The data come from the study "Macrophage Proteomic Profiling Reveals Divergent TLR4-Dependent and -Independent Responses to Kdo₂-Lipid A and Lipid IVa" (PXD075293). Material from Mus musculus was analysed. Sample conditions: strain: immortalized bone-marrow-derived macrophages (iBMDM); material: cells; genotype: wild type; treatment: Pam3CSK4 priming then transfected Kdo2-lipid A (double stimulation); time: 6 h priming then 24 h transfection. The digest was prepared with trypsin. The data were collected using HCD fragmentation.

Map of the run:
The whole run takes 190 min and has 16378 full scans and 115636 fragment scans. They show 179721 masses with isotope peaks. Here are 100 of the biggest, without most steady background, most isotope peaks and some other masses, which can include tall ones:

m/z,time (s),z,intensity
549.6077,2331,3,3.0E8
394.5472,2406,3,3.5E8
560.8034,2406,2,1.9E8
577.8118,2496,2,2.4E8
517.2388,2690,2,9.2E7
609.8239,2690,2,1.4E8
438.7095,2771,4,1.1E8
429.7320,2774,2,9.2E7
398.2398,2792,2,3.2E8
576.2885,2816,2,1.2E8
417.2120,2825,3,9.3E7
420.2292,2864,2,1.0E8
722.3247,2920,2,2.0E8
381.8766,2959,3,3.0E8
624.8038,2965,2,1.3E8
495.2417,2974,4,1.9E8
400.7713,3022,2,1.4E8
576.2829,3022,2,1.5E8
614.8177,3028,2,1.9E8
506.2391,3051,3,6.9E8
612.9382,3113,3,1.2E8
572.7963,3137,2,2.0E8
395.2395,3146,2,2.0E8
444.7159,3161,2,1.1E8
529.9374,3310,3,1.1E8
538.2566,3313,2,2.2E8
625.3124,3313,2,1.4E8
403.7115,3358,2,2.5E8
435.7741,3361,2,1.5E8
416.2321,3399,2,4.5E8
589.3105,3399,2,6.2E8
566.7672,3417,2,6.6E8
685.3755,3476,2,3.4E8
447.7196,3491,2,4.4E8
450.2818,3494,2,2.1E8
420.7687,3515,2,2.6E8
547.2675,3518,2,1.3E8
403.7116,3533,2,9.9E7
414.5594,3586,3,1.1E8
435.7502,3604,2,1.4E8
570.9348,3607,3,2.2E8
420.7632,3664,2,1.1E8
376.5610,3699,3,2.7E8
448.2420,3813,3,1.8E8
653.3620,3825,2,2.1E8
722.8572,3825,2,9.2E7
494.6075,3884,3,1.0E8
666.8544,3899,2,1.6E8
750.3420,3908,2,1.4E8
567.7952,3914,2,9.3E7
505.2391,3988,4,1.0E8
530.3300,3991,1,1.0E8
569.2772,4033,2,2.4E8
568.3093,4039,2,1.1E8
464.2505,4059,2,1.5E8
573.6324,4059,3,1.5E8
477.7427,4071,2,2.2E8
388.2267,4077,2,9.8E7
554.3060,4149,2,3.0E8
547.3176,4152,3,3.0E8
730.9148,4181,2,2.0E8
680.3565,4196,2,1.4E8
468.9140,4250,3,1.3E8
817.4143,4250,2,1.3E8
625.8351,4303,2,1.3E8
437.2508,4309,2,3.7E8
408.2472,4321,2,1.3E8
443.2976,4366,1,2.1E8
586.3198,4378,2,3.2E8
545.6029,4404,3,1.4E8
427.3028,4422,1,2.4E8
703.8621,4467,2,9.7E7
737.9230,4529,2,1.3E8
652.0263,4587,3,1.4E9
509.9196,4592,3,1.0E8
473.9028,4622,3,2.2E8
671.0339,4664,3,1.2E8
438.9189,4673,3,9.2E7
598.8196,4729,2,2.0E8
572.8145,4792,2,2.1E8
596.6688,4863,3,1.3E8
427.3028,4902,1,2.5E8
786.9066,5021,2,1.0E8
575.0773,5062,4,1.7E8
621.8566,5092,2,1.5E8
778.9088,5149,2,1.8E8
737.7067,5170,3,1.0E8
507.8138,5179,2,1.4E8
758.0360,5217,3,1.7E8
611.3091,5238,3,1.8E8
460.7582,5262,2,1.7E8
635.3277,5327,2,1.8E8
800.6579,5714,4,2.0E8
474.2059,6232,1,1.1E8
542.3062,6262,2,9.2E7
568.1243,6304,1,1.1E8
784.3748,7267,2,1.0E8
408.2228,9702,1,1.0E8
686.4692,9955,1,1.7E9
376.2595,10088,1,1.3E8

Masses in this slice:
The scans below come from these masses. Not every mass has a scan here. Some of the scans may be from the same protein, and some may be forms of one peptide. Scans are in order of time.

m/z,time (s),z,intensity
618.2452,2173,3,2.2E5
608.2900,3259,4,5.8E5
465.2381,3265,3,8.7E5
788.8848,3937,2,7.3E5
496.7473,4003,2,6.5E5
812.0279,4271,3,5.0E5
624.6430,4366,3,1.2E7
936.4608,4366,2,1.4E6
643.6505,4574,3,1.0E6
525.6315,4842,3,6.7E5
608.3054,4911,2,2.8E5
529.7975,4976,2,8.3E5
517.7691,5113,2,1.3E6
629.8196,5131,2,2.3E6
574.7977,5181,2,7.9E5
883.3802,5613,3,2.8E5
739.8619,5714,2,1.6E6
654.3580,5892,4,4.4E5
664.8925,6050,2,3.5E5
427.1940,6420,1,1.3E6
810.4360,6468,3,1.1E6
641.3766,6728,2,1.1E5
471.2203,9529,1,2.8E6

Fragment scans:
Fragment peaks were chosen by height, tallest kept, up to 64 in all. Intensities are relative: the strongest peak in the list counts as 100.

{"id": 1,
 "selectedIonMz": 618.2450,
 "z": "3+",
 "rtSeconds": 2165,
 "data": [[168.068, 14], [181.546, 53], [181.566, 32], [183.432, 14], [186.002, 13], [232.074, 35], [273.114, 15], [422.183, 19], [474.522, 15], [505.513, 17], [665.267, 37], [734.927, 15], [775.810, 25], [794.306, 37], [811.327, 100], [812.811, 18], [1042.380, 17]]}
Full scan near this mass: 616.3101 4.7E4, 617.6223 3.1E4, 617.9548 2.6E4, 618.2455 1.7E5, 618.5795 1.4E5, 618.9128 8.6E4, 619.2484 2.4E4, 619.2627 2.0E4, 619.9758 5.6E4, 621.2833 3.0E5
ID: AC[Carbamidomethyl]AC[Carbamidomethyl]AHGM[Oxidation]LAEDGASC[Carbamidomethyl]R (0.90)
Source protein: Prolow-density lipoprotein receptor-related protein 1 (Lrp1, Q91ZX7)
Identified fragments: 232.074: b(2), 422.183: y(3), 665.267: y(6), 775.810: y(14)^2, 794.306: y(7), 811.327: y(15)^2

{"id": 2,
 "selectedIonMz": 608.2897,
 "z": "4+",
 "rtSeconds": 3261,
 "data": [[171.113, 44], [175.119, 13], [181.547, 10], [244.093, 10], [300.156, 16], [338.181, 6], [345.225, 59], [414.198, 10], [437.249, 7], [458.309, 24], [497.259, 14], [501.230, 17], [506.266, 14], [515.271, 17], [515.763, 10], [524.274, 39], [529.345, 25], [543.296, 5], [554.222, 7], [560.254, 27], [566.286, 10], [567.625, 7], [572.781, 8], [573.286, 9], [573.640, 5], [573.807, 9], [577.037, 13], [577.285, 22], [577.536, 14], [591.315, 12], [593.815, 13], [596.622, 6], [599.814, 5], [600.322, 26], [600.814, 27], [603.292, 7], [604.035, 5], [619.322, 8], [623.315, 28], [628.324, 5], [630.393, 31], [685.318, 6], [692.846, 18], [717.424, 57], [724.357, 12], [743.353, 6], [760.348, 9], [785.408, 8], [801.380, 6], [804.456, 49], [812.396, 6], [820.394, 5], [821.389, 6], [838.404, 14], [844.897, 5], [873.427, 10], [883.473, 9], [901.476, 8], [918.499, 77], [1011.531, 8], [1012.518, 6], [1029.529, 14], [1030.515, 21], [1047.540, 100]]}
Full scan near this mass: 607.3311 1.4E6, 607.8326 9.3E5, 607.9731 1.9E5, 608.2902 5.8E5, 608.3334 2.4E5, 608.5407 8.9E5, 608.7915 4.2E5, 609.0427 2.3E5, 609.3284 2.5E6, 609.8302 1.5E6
ID: no reliable match

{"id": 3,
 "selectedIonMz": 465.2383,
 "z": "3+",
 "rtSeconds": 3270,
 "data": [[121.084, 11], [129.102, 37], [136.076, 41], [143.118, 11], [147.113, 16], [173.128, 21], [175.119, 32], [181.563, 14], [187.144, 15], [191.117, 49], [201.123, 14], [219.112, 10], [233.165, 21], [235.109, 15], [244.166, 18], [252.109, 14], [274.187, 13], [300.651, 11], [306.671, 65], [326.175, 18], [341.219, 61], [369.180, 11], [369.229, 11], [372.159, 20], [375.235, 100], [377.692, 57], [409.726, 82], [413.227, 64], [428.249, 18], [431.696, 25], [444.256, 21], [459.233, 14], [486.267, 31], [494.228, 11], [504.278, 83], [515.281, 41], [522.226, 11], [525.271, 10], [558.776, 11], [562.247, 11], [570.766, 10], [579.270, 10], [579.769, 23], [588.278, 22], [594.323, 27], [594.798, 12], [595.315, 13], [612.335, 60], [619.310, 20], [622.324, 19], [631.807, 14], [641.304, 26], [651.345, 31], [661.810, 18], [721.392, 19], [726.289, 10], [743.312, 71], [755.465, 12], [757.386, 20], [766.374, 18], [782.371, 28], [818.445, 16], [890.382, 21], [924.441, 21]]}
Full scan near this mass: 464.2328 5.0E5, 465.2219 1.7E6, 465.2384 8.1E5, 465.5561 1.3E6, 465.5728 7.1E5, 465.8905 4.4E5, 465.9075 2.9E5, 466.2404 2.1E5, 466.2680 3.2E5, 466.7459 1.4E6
ID: LFKDDYPSSPPK (0.99)
Source protein: SUMO-conjugating enzyme UBC9 (Ube2i, P63280)
Identified fragments: 129.102: y(1)-H2O, 136.076: imm. Y, 147.113: y(1), 233.165: a(2), 244.166: y(2), 306.671: y(6)^2, 341.219: y(3), 428.249: y(4), 459.233: p-H2O^3, 486.267: b(4)-H2O, 494.228: y(9)-H2O^2, 504.278: b(4), 515.281: y(5), 594.323: y(6)-H2O, 612.335: y(6), 619.310: b(5), 631.807: y(11)-H2O^2, 757.386: y(7)-H2O, 782.371: b(6)

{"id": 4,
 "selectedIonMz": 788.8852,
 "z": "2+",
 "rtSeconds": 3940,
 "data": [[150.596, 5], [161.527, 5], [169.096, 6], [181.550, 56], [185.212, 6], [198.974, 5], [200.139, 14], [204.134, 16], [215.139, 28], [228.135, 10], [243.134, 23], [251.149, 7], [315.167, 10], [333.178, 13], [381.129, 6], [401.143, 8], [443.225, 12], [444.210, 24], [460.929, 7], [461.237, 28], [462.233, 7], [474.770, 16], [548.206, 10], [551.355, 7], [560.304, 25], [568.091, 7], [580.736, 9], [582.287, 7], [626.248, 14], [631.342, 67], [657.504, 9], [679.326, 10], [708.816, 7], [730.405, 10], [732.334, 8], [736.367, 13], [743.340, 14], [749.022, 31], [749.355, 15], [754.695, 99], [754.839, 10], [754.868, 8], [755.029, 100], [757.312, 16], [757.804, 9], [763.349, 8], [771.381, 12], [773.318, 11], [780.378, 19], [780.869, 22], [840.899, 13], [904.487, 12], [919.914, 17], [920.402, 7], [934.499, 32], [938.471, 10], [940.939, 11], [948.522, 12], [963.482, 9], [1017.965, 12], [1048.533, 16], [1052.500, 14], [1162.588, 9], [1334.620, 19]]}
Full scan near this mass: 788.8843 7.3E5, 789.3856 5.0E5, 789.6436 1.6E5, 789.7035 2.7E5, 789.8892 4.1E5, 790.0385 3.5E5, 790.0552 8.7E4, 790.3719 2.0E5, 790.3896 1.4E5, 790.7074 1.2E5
ID: IEDGNNFGVAVQEK[Carbamidomethyl] (0.65); IEDGNNFGVAVQE[Carbamidomethyl]K (0.05)
Source protein: Proteasome activator complex subunit 1 (Psme1, P97371), if the peptide is right
Identified fragments, taking the likeliest candidate: 204.134: y(1), 215.139: a(2), 228.135: GVA internal, 243.134: b(2), 315.167: y(2)-H2O, 333.178: y(2), 401.143: DGNN internal, 443.225: y(3)-H2O, 444.210: y(3)-NH3, 461.237: y(3), 560.304: y(4), 626.248: b(6)-NH3, 631.342: y(5), 730.405: y(6), 732.334: y(13)^2, 773.318: b(7)-NH3, 780.378: p-NH3^2, 934.499: y(8), 1048.533: y(9), 1162.588: y(10), 1334.620: y(12)

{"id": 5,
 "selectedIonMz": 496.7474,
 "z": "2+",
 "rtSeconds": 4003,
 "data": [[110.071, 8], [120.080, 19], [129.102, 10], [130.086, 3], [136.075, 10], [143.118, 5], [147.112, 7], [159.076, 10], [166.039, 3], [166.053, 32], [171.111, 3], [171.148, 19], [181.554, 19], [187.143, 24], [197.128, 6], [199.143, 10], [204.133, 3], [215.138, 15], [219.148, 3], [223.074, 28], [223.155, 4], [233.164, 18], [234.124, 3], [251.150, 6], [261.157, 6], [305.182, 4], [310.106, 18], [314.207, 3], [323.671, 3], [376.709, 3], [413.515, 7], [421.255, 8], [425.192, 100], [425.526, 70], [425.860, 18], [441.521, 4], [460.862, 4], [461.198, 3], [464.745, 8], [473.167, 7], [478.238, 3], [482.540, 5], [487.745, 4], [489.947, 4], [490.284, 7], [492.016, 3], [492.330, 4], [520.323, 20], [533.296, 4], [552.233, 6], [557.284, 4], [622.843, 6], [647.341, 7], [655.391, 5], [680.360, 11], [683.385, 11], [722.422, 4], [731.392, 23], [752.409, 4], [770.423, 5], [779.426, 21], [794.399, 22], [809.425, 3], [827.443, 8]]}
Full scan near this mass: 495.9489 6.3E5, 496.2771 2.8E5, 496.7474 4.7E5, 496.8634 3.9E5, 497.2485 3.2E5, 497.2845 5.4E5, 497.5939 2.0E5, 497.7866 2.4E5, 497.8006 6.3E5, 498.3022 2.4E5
ID: HIGLVYSGM[Oxidation] (0.99)
Source protein: Proteasome subunit alpha type-2 (Psma2, P49722)
Identified fragments: 110.071: imm. H, 136.075: imm. Y, 159.076: y(2)-CH4SO, 166.053: y(1), 223.074: y(2), 223.155: a(2), 251.150: b(2), 310.106: y(3), 376.709: b(7)-H2O^2, 421.255: b(4), 464.745: p-CH4SO^2, 473.167: y(4), 487.745: p-H2O^2, 492.330: a(5), 520.323: b(5), 655.391: a(6), 683.385: b(6), 752.409: b(7)-H2O, 770.423: b(7), 809.425: b(8)-H2O, 827.443: b(8)

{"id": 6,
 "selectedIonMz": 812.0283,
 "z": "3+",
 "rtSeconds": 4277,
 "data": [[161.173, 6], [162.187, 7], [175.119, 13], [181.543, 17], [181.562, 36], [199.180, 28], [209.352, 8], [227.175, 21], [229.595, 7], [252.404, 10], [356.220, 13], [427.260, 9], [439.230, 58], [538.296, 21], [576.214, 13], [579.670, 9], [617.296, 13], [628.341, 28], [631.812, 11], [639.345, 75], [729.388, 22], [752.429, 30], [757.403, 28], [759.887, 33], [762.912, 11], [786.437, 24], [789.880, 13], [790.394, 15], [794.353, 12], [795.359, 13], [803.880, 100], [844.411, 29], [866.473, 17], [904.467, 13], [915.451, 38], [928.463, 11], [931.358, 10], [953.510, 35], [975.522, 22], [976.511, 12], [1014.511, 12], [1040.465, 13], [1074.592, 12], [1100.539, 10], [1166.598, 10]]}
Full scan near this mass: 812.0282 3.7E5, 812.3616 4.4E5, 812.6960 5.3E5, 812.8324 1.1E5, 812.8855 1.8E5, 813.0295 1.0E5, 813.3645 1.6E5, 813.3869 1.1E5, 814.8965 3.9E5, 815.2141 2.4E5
ID: LIEAEDNM[Oxidation]NC[Carbamidomethyl]QM[Oxidation]SNITVTYR (0.99)
Source protein: Small nuclear ribonucleoprotein Sm D3 (Snrpd3, P62320)
Identified fragments: 175.119: y(1), 199.180: a(2), 227.175: b(2), 356.220: b(3), 439.230: y(3), 538.296: y(4), 639.345: y(5), 752.429: y(6), 866.473: y(7), 953.510: y(8), 1100.539: y(9)
Probably co-isolated: QSFTM[Oxidation]VADTPENLR (2+, m/z 812.89): 628.341: y(5), 729.388: y(6), 844.411: y(7), 915.451: y(8)

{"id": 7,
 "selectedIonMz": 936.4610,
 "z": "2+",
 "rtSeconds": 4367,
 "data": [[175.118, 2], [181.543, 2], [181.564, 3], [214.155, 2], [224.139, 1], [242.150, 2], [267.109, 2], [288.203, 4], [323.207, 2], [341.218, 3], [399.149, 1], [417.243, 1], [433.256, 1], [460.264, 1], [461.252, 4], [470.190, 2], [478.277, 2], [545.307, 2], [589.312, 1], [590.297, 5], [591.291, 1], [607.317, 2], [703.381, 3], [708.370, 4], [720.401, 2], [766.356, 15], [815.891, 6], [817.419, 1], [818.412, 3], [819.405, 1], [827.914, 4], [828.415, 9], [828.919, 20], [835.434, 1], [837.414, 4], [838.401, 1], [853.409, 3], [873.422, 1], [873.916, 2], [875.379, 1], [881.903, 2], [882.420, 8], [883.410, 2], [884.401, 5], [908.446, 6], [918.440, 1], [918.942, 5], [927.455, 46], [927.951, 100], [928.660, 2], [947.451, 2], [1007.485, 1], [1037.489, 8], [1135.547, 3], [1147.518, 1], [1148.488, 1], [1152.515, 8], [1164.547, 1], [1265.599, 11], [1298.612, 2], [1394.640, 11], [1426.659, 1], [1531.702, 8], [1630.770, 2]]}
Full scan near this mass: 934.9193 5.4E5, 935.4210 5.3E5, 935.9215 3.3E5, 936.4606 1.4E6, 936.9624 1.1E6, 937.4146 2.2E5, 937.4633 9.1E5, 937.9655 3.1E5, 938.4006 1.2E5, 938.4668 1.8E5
ID: QLVHELDEAEYQEIR (0.99)
Source protein: Proteasome activator complex subunit 1 (Psme1, P97371)
Identified fragments: 175.118: y(1), 214.155: a(2), 224.139: b(2)-H2O, 242.150: b(2), 267.109: HE internal, 288.203: y(2), 323.207: b(3)-H2O, 341.218: b(3), 417.243: y(3), 460.264: b(4)-H2O, 461.252: b(4)-NH3, 478.277: b(4), 545.307: y(4), 589.312: b(5)-H2O, 590.297: b(5)-NH3, 607.317: b(5), 703.381: b(6)-NH3, 708.370: y(5), 720.401: b(6), 766.356: y(12)^2, 815.891: y(13)^2, 817.419: b(7)-H2O, 818.412: b(7)-NH3, 819.405: y(6)-H2O, 835.434: b(7), 837.414: y(6), 908.446: y(7), 927.455: p-H2O^2, 927.951: p-NH3^2, 947.451: b(8)-NH3, 1037.489: y(8), 1147.518: b(10)-NH3, 1152.515: y(9), 1164.547: b(10), 1265.599: y(10), 1394.640: y(11), 1531.702: y(12), 1630.770: y(13)

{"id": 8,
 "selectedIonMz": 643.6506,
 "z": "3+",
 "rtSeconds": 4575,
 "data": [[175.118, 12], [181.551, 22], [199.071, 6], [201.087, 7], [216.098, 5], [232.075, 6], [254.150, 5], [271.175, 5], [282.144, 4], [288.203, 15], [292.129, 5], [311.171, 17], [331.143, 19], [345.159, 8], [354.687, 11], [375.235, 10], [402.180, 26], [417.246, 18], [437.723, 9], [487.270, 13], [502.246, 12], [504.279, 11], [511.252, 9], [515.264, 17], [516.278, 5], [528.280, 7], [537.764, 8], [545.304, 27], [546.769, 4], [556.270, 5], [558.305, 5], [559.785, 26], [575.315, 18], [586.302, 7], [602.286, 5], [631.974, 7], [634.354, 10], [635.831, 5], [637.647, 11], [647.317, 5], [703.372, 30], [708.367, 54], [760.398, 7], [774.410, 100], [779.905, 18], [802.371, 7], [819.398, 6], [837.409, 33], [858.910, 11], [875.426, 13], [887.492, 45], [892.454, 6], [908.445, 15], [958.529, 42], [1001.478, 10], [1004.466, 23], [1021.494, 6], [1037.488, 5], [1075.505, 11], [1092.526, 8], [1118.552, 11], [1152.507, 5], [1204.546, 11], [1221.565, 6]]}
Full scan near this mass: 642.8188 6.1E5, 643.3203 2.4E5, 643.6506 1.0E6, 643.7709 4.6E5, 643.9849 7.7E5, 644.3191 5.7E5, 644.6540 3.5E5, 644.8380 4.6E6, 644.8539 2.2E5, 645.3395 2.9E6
ID: QLVH[Carbamidomethyl]ELDEAEYQEIR (0.30); QLVHE[Carbamidomethyl]LDEAEYQEIR (0.15)
Source protein: Proteasome activator complex subunit 1 (Psme1, P97371), if the peptide is right
Identified fragments, taking the likeliest candidate: 175.118: y(1), 201.087: EA internal, 271.175: y(2)-NH3, 288.203: y(2), 292.129: YQ internal, 354.687: y(5)^2, 417.246: y(3), 437.723: b(7)-H2O^2, 502.246: b(8)-H2O^2, 511.252: b(8)^2, 528.280: y(4)-NH3, 537.764: b(9)-H2O^2, 545.304: y(4), 546.769: b(9)^2, 602.286: b(10)-H2O^2, 637.647: p-H2O^3, 647.317: b(5)-NH3, 708.367: y(5), 760.398: b(6)-NH3, 819.398: y(6)-H2O, 837.409: y(6), 875.426: b(7)-NH3, 892.454: b(7), 908.445: y(7), 1004.466: b(8)-NH3, 1021.494: b(8), 1037.488: y(8), 1075.505: b(9)-NH3, 1092.526: b(9), 1152.507: y(9), 1204.546: b(10)-NH3, 1221.565: b(10)

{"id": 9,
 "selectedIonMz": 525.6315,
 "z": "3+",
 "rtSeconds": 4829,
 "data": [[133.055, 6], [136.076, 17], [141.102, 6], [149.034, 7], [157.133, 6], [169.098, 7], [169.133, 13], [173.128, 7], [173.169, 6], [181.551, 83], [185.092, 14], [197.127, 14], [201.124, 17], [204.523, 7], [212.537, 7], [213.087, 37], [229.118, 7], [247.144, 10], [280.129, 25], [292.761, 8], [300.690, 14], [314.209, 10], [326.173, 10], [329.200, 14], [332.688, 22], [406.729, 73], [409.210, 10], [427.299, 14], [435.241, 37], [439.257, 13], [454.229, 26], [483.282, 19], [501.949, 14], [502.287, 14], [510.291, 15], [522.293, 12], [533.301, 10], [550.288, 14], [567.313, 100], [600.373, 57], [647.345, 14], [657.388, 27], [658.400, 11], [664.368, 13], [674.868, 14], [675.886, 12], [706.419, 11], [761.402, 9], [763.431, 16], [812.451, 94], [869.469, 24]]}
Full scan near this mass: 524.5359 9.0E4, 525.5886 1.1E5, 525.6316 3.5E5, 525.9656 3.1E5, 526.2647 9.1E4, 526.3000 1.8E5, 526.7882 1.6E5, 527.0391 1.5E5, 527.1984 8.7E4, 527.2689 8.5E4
ID: [Carbamidomethyl]-APLDIPVPDPVKEK (0.35); APLD[Carbamidomethyl]IPVPDPVKEK (0.30)
Source protein: Proteasome activator complex subunit 1 (Psme1, P97371), if the peptide is right
Identified fragments, taking the likeliest candidate: 300.690: y(5)^2, 326.173: PLD internal, 406.729: y(7)^2, 409.210: PVPD internal, 439.257: PLDI internal, 454.229: b(4), 567.313: b(5), 600.373: y(5), 664.368: b(6), 763.431: b(7), 812.451: y(7)

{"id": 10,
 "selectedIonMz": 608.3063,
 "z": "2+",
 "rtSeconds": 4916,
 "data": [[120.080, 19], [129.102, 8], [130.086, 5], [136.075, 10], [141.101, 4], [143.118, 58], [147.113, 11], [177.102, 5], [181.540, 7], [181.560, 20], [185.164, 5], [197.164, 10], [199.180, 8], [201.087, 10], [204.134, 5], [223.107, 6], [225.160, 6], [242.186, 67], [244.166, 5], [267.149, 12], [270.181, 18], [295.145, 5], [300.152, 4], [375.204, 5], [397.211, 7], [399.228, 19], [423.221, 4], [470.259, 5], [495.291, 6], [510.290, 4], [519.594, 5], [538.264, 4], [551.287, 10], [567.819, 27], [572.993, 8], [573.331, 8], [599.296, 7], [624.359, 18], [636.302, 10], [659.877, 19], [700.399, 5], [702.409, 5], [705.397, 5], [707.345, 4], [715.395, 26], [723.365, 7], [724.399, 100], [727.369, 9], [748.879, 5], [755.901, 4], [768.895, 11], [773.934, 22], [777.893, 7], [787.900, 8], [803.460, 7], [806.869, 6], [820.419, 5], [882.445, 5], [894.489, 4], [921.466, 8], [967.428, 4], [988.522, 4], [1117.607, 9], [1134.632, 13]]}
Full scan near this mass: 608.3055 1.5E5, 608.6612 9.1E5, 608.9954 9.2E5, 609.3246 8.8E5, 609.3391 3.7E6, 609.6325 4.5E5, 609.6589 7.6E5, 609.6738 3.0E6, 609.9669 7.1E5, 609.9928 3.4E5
ID: FFTDYGQIPK (0.80)
Source protein: Prolow-density lipoprotein receptor-related protein 1 (Lrp1, Q91ZX7), if the peptide is right
Identified fragments: 120.080: imm. F, 129.102: y(1)-H2O, 130.086: y(1)-NH3, 136.075: imm. Y, 147.113: y(1), 244.166: y(2), 267.149: a(2), 295.145: b(2), 599.296: p-H2O^2, 705.397: y(6), 820.419: y(7), 921.466: y(8)

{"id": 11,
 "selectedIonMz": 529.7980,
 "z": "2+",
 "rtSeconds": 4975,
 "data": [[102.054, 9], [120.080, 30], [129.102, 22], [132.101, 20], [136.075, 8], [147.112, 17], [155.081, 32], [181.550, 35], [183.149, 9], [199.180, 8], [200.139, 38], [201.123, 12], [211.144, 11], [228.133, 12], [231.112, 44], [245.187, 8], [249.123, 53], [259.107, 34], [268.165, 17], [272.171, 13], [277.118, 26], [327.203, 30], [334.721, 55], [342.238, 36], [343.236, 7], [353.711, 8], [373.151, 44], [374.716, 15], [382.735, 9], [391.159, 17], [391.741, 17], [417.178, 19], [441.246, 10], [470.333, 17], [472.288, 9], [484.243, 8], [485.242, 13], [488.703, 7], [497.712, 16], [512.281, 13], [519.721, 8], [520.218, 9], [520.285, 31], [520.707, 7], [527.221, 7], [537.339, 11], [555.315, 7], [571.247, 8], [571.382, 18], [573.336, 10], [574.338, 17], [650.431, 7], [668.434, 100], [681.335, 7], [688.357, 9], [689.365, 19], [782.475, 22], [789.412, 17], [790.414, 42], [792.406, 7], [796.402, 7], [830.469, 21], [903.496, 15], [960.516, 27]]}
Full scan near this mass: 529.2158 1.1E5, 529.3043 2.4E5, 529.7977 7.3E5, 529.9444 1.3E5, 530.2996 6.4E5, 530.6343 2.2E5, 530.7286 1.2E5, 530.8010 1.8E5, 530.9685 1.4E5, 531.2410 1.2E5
ID: EFNPTKPLL (0.99)
Source protein: Ataxin-2-like protein (Atxn2l, Q7TQH0)
Identified fragments: 102.054: a(1), 120.080: imm. F, 132.101: y(1), 183.149: PL-CO internal, 211.144: PL internal, 245.187: y(2), 249.123: a(2), 259.107: b(2)-H2O, 277.118: b(2), 327.203: PTK internal, 334.721: y(6)^2, 342.238: y(3), 373.151: b(3)-H2O, 382.735: y(7)-H2O^2, 391.159: b(3), 391.741: y(7)^2, 441.246: NPTK internal, 470.333: y(4), 537.339: PTKPL internal, 571.247: b(5)-H2O, 571.382: y(5), 668.434: y(6), 782.475: y(7), 796.402: b(7)-H2O

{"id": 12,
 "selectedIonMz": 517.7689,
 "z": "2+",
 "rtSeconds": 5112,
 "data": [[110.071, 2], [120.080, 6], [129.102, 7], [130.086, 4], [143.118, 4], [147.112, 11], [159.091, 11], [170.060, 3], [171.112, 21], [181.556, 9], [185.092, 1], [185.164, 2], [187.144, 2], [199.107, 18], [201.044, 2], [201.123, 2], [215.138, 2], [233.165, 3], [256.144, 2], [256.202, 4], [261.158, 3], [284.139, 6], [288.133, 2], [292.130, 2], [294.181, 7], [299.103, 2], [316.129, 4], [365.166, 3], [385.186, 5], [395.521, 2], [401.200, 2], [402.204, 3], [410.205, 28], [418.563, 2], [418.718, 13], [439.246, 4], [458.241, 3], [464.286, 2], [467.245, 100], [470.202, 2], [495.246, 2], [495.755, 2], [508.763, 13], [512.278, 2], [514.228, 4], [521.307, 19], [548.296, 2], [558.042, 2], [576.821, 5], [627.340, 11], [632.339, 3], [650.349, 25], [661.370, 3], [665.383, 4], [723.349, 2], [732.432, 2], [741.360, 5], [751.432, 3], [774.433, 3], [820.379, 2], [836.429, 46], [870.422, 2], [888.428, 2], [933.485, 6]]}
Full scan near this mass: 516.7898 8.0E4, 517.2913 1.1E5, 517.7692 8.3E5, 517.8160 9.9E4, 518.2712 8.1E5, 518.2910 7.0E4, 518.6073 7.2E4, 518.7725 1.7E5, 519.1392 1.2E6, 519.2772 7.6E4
ID: TPWEGGLFK (0.99)
Source protein: SUMO-conjugating enzyme UBC9 (Ube2i, P63280)
Identified fragments: 120.080: imm. F, 129.102: y(1)-H2O, 130.086: y(1)-NH3, 147.112: y(1), 159.091: imm. W, 171.112: a(2), 199.107: b(2), 256.144: PW-CO internal, 261.158: y(5)^2, 284.139: PW internal, 288.133: WE-CO internal, 294.181: y(2), 316.129: WE internal, 385.186: b(3), 410.205: y(7)-NH3^2, 418.718: y(7)^2, 458.241: y(8)-H2O^2, 464.286: y(4), 467.245: y(8)^2, 470.202: PWEG internal, 508.763: p-H2O^2, 514.228: b(4), 521.307: y(5), 632.339: y(6)-H2O, 650.349: y(6), 723.349: b(7)-H2O, 741.360: b(7), 836.429: y(7), 870.422: b(8)-H2O, 888.428: b(8), 933.485: y(8)

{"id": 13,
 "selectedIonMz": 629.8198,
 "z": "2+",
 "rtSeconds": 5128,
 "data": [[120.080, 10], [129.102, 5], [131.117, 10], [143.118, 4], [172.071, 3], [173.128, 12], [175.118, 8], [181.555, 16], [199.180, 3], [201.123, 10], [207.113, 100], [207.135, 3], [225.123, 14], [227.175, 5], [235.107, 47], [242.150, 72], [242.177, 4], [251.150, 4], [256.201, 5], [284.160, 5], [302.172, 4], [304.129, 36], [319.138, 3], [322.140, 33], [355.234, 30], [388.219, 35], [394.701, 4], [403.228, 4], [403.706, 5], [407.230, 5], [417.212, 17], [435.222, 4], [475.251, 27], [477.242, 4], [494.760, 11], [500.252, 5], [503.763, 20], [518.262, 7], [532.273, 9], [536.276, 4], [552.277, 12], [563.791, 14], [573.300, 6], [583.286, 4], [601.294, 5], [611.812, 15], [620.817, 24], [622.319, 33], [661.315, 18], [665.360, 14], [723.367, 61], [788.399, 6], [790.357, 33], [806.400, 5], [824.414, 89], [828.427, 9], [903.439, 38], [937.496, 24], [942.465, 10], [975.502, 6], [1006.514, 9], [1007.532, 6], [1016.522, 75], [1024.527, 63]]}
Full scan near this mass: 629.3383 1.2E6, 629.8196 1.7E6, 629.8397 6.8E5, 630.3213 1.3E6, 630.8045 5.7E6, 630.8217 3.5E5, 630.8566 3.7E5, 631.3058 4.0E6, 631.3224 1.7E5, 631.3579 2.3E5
ID: SFSLTTFSPSGK (0.99)
Source protein: Proteasome subunit alpha type-2 (Psma2, P49722)
Identified fragments: 120.080: imm. F, 129.102: y(1)-H2O, 173.128: SL-CO internal, 201.123: SL internal, 207.113: a(2), 235.107: b(2), 284.160: SLT-H2O internal, 302.172: SLT internal, 304.129: b(3)-H2O, 322.140: b(3), 388.219: y(4), 403.706: y(8)-H2O^2, 407.230: a(4), 417.212: b(4)-H2O, 435.222: b(4), 475.251: y(5), 503.763: y(10)-H2O^2, 518.262: b(5)-H2O, 536.276: b(5), 620.817: p-H2O^2, 622.319: y(6), 723.367: y(7), 806.400: y(8)-H2O, 824.414: y(8), 937.496: y(9), 1006.514: y(10)-H2O, 1024.527: y(10)

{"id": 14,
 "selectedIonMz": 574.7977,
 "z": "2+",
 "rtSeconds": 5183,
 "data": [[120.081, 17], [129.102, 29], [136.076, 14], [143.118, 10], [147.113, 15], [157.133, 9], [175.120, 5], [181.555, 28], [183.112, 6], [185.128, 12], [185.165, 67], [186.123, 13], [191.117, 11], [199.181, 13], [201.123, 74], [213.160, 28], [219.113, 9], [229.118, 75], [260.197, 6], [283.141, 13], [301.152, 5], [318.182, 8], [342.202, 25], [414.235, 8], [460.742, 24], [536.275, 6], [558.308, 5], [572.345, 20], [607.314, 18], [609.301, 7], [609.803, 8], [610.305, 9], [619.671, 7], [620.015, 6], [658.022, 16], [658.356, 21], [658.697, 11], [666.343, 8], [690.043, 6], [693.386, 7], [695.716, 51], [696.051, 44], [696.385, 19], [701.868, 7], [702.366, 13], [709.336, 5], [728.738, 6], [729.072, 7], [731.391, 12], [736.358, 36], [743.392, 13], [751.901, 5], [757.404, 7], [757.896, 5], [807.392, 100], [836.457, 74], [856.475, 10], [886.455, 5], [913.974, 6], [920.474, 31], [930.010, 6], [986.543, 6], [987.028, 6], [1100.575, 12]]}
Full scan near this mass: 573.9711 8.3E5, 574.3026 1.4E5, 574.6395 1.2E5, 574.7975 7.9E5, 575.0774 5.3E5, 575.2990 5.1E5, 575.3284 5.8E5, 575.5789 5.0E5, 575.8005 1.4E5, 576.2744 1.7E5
ID: DLIAEAM[Oxidation]EIK (0.99)
Source protein: Serine/threonine-protein kinase 3 (Stk3, Q9JI10)
Identified fragments: 129.102: y(1)-H2O, 147.113: y(1), 201.123: a(2), 229.118: b(2), 260.197: y(2), 342.202: b(3), 460.742: y(8)^2, 536.275: y(4), 607.314: y(5), 736.358: y(6), 743.392: y(7)-CH4SO, 807.392: y(7), 856.475: y(8)-CH4SO, 920.474: y(8)

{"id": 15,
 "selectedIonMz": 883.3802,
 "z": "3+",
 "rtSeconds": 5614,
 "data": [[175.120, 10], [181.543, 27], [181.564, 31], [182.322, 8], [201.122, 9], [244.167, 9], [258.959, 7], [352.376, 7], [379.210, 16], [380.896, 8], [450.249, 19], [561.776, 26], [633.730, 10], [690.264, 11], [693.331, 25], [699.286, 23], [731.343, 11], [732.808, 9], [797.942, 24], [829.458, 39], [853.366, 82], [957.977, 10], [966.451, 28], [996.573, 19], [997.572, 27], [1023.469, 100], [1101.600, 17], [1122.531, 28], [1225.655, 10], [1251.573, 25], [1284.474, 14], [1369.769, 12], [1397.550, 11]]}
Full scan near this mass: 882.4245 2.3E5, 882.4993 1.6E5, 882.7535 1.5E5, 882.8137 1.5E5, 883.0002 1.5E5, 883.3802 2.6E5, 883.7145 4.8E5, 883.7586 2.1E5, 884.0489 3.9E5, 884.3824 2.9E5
ID: ESFEGQM[Oxidation]TEDNIEVGIC[Carbamidomethyl]NEAGFR (0.90)
Source protein: Proteasome subunit alpha type-2 (Psma2, P49722)
Identified fragments: 175.120: y(1), 379.210: y(3), 450.249: y(4), 561.776: y(10)^2, 693.331: y(6), 731.343: y(13)-NH3^2, 853.366: y(7), 966.451: y(8), 1023.469: y(9), 1122.531: y(10), 1251.573: y(11), 1284.474: b(11), 1397.550: b(12)

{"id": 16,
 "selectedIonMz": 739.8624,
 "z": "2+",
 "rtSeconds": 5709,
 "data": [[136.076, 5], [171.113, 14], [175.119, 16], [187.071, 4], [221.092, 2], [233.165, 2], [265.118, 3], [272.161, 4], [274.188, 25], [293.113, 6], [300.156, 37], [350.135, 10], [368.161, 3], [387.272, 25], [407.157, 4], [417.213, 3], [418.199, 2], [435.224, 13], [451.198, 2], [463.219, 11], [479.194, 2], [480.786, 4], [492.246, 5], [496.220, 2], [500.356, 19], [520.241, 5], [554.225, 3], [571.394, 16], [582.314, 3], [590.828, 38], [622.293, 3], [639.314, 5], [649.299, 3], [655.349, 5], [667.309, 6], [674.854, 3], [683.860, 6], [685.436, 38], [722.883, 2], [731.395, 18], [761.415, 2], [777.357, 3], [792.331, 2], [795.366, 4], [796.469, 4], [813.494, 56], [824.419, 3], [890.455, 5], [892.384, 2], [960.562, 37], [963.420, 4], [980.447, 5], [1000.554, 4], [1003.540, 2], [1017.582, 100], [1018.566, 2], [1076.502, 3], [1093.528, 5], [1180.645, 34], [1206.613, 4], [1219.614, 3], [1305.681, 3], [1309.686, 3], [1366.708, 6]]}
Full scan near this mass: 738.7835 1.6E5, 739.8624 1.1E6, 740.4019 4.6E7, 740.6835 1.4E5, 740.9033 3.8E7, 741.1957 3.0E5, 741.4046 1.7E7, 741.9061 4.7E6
ID: GYSFSLTTFSPSGK (0.50)
Source protein: Proteasome subunit alpha type-2 (Psma2, P49722), if the peptide is right
Identified fragments: 136.076: imm. Y, 221.092: b(2), 824.419: y(8)
Probably co-isolated: LGEYGFQNAILVR (2+, m/z 740.40): 171.113: b(2), 175.119: y(1), 274.188: y(2), 300.156: b(3), 387.272: y(3), 463.219: b(4), 500.356: y(4), 520.241: b(5), 571.394: y(5), 667.309: b(6), 685.436: y(6), 795.366: b(7), 813.494: y(7), 960.562: y(8), 980.447: b(9), 1017.582: y(9), 1093.528: b(10), 1180.645: y(10), 1206.613: b(11), 1305.681: b(12), 1309.686: y(11), 1366.708: y(12)

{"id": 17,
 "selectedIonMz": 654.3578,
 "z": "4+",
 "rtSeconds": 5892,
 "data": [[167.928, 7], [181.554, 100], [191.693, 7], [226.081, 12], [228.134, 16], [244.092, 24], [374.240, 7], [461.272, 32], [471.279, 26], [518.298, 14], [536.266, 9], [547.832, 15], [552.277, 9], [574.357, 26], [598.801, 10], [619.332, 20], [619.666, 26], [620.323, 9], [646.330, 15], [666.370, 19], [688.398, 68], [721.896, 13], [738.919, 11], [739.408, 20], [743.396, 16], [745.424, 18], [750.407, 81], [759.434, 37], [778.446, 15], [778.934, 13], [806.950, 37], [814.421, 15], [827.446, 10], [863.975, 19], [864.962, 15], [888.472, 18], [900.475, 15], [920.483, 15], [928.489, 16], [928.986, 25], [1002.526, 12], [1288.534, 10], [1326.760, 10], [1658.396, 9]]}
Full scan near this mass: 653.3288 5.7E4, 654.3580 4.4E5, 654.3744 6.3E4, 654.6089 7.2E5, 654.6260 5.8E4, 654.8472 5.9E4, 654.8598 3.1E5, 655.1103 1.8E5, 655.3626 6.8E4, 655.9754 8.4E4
ID: [Carbamidomethyl]-KISELDAFLKEPALNEANLSNLK (0.35); K[Carbamidomethyl]ISELDAFLKEPALNEANLSNLK (0.20); KISE[Carbamidomethyl]LDAFLKEPALNEANLSNLK (0.10); KISELD[Carbamidomethyl]AFLKEPALNEANLSNLK (0.05)
Source protein: Proteasome activator complex subunit 1 (Psme1, P97371), if the peptide is right
Identified fragments, taking the likeliest candidate: 226.081: NE-H2O internal, 228.134: LN internal, 244.092: NE internal, 374.240: y(3), 461.272: y(4), 518.298: FLKE internal, 574.357: y(5), 619.332: b(16)^3, 619.666: b(16)^3+i, 666.370: b(11)^2, 688.398: y(6), 743.396: b(6), 750.407: b(13)^2, 759.434: y(7), 806.950: b(14)^2, 814.421: b(7), 827.446: y(15)^2, 863.975: b(15)^2, 888.472: y(8), 928.489: b(16)^2, 928.986: b(16)^2+i, 1002.526: y(9)

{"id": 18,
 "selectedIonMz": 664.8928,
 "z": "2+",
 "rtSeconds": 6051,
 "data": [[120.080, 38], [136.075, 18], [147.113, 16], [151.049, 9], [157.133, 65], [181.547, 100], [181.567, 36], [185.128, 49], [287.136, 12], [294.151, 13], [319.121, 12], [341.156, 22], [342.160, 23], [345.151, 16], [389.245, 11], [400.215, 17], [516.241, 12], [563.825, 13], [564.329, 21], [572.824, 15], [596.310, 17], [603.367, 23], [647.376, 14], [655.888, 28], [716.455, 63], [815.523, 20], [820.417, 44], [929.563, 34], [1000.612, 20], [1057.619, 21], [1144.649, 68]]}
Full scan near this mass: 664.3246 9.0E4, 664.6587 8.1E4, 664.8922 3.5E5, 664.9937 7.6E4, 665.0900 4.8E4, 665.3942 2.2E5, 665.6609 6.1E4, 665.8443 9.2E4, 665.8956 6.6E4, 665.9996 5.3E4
ID: ALSGANVLTLIEK (0.99)
Source protein: Prolow-density lipoprotein receptor-related protein 1 (Lrp1, Q91ZX7)
Identified fragments: 147.113: y(1), 157.133: a(2), 185.128: b(2), 389.245: y(3), 400.215: b(5), 563.825: y(11)-H2O^2, 564.329: y(11)-NH3^2, 572.824: y(11)^2, 596.310: b(7)-NH3, 603.367: y(5), 655.888: p-H2O^2, 716.455: y(6), 815.523: y(7), 929.563: y(8), 1000.612: y(9), 1057.619: y(10), 1144.649: y(11)

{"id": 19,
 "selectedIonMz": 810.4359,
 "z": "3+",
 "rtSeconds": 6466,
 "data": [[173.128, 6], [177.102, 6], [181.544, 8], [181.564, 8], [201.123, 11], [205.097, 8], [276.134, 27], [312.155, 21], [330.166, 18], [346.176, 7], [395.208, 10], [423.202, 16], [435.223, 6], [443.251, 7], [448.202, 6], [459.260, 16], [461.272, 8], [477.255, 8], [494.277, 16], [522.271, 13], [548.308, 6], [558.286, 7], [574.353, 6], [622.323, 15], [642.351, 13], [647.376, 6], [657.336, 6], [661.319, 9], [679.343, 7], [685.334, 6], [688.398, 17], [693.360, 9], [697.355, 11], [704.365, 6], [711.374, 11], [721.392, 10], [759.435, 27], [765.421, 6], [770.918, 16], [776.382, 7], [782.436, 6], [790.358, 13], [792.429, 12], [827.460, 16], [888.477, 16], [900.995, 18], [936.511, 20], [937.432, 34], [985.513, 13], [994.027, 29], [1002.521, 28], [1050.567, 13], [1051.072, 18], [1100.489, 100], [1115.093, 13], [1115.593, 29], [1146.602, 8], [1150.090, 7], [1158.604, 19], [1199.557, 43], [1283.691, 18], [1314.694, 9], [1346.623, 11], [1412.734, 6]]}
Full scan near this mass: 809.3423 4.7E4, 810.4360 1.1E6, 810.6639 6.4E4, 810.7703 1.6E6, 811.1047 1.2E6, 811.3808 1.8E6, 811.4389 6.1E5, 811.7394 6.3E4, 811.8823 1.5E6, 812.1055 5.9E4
ID: ISELDAFLKEPALNEANLSNLK (0.99)
Source protein: Proteasome activator complex subunit 1 (Psme1, P97371)
Identified fragments: 173.128: a(2), 201.123: b(2), 312.155: b(3)-H2O, 330.166: b(3), 443.251: b(4), 461.272: y(4), 574.353: y(5), 642.351: y(12)^2, 688.398: y(6), 759.435: y(7), 770.918: y(14)^2, 776.382: b(7), 827.460: y(15)^2, 888.477: y(8), 900.995: y(16)^2, 936.511: y(17)^2, 994.027: y(18)^2, 1002.521: y(9), 1050.567: y(19)^2, 1051.072: y(19)^2+i, 1115.093: y(20)^2, 1115.593: y(10), 1146.602: b(10), 1150.090: y(21)-NH3^2, 1158.604: y(21)^2, 1283.691: y(12), 1314.694: b(12), 1412.734: y(13)
Probably co-isolated: GFAFVYFENVDDAK (2+, m/z 811.38): 205.097: b(2), 276.134: b(3), 423.202: b(4), 448.202: y(4), 522.271: b(5), 661.319: y(6), 685.334: b(6), 790.358: y(7), 1100.489: y(9), 1199.557: y(10), 1346.623: y(11)

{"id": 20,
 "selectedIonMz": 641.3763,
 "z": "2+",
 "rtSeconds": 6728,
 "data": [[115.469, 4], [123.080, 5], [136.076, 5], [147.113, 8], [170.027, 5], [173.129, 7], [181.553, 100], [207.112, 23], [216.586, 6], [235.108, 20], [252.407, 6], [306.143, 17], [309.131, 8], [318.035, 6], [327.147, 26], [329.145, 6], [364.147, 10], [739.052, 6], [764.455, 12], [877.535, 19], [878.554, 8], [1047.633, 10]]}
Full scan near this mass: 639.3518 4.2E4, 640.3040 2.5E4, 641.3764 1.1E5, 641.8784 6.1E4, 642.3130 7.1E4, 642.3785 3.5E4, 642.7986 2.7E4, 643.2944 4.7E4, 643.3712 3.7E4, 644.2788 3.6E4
ID: AYAVLYDIILK (0.99)
Source protein: Proteasome activator complex subunit 1 (Psme1, P97371)
Identified fragments: 136.076: imm. Y, 147.113: y(1), 207.112: a(2), 235.108: b(2), 306.143: b(3), 764.455: y(6), 877.535: y(7), 1047.633: y(9)

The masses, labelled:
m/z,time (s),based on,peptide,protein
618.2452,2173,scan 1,AC[Carbamidomethyl]AC[Carbamidomethyl]AHGM[Oxidation]LAEDGASC[Carbamidomethyl]R,Lrp1
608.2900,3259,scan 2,unknown,-
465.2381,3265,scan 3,LFKDDYPSSPPK,Ube2i
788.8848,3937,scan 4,IEDGNNFGVAVQEK[Carbamidomethyl] (uncertain),"Psme1, if the peptide is right"
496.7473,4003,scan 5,HIGLVYSGM[Oxidation],Psma2
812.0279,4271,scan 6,LIEAEDNM[Oxidation]NC[Carbamidomethyl]QM[Oxidation]SNITVTYR,Snrpd3
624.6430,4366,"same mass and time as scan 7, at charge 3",QLVHELDEAEYQEIR,Psme1
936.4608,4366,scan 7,QLVHELDEAEYQEIR,Psme1
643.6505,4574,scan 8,QLVH[Carbamidomethyl]ELDEAEYQEIR (only a guess),"Psme1, if the peptide is right"
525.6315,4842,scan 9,[Carbamidomethyl]-APLDIPVPDPVKEK (only a guess),"Psme1, if the peptide is right"
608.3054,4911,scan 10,FFTDYGQIPK (uncertain),"Lrp1, if the peptide is right"
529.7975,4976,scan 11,EFNPTKPLL,Atxn2l
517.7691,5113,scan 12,TPWEGGLFK,Ube2i
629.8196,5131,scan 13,SFSLTTFSPSGK,Psma2
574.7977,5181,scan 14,DLIAEAM[Oxidation]EIK,Stk3
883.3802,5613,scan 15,ESFEGQM[Oxidation]TEDNIEVGIC[Carbamidomethyl]NEAGFR,Psma2
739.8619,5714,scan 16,GYSFSLTTFSPSGK (uncertain),"Psma2, if the peptide is right"
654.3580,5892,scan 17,[Carbamidomethyl]-KISELDAFLKEPALNEANLSNLK (only a guess),"Psme1, if the peptide is right"
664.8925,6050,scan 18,ALSGANVLTLIEK,Lrp1
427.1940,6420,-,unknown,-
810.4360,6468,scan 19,ISELDAFLKEPALNEANLSNLK,Psme1
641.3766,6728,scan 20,AYAVLYDIILK,Psme1
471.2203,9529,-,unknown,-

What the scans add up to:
- Scans 1 and 18: 2 peptides of Prolow-density lipoprotein receptor-related protein 1 (Lrp1, Q91ZX7). These scans cover residues 2180-2196 and 2363-2375 of its 4545 residues. Scan 10 may belong here too.
- Scans 3 and 12: 2 peptides of SUMO-conjugating enzyme UBC9 (Ube2i, P63280). These scans cover residues 51-59 and 63-74 of its 158 residues.
- Scans 5, 13 and 15: 3 peptides of Proteasome subunit alpha type-2 (Psma2, P49722). These scans cover residues 7-18, 71-79 and 197-219 of its 234 residues. Scan 16 may belong here too.
- Scans 7, 19 and 20: 3 peptides of Proteasome activator complex subunit 1 (Psme1, P97371). These scans cover residues 37-58, 199-213 and 222-232 of its 249 residues. Scans 4, 8, 9 and 17 may belong here too.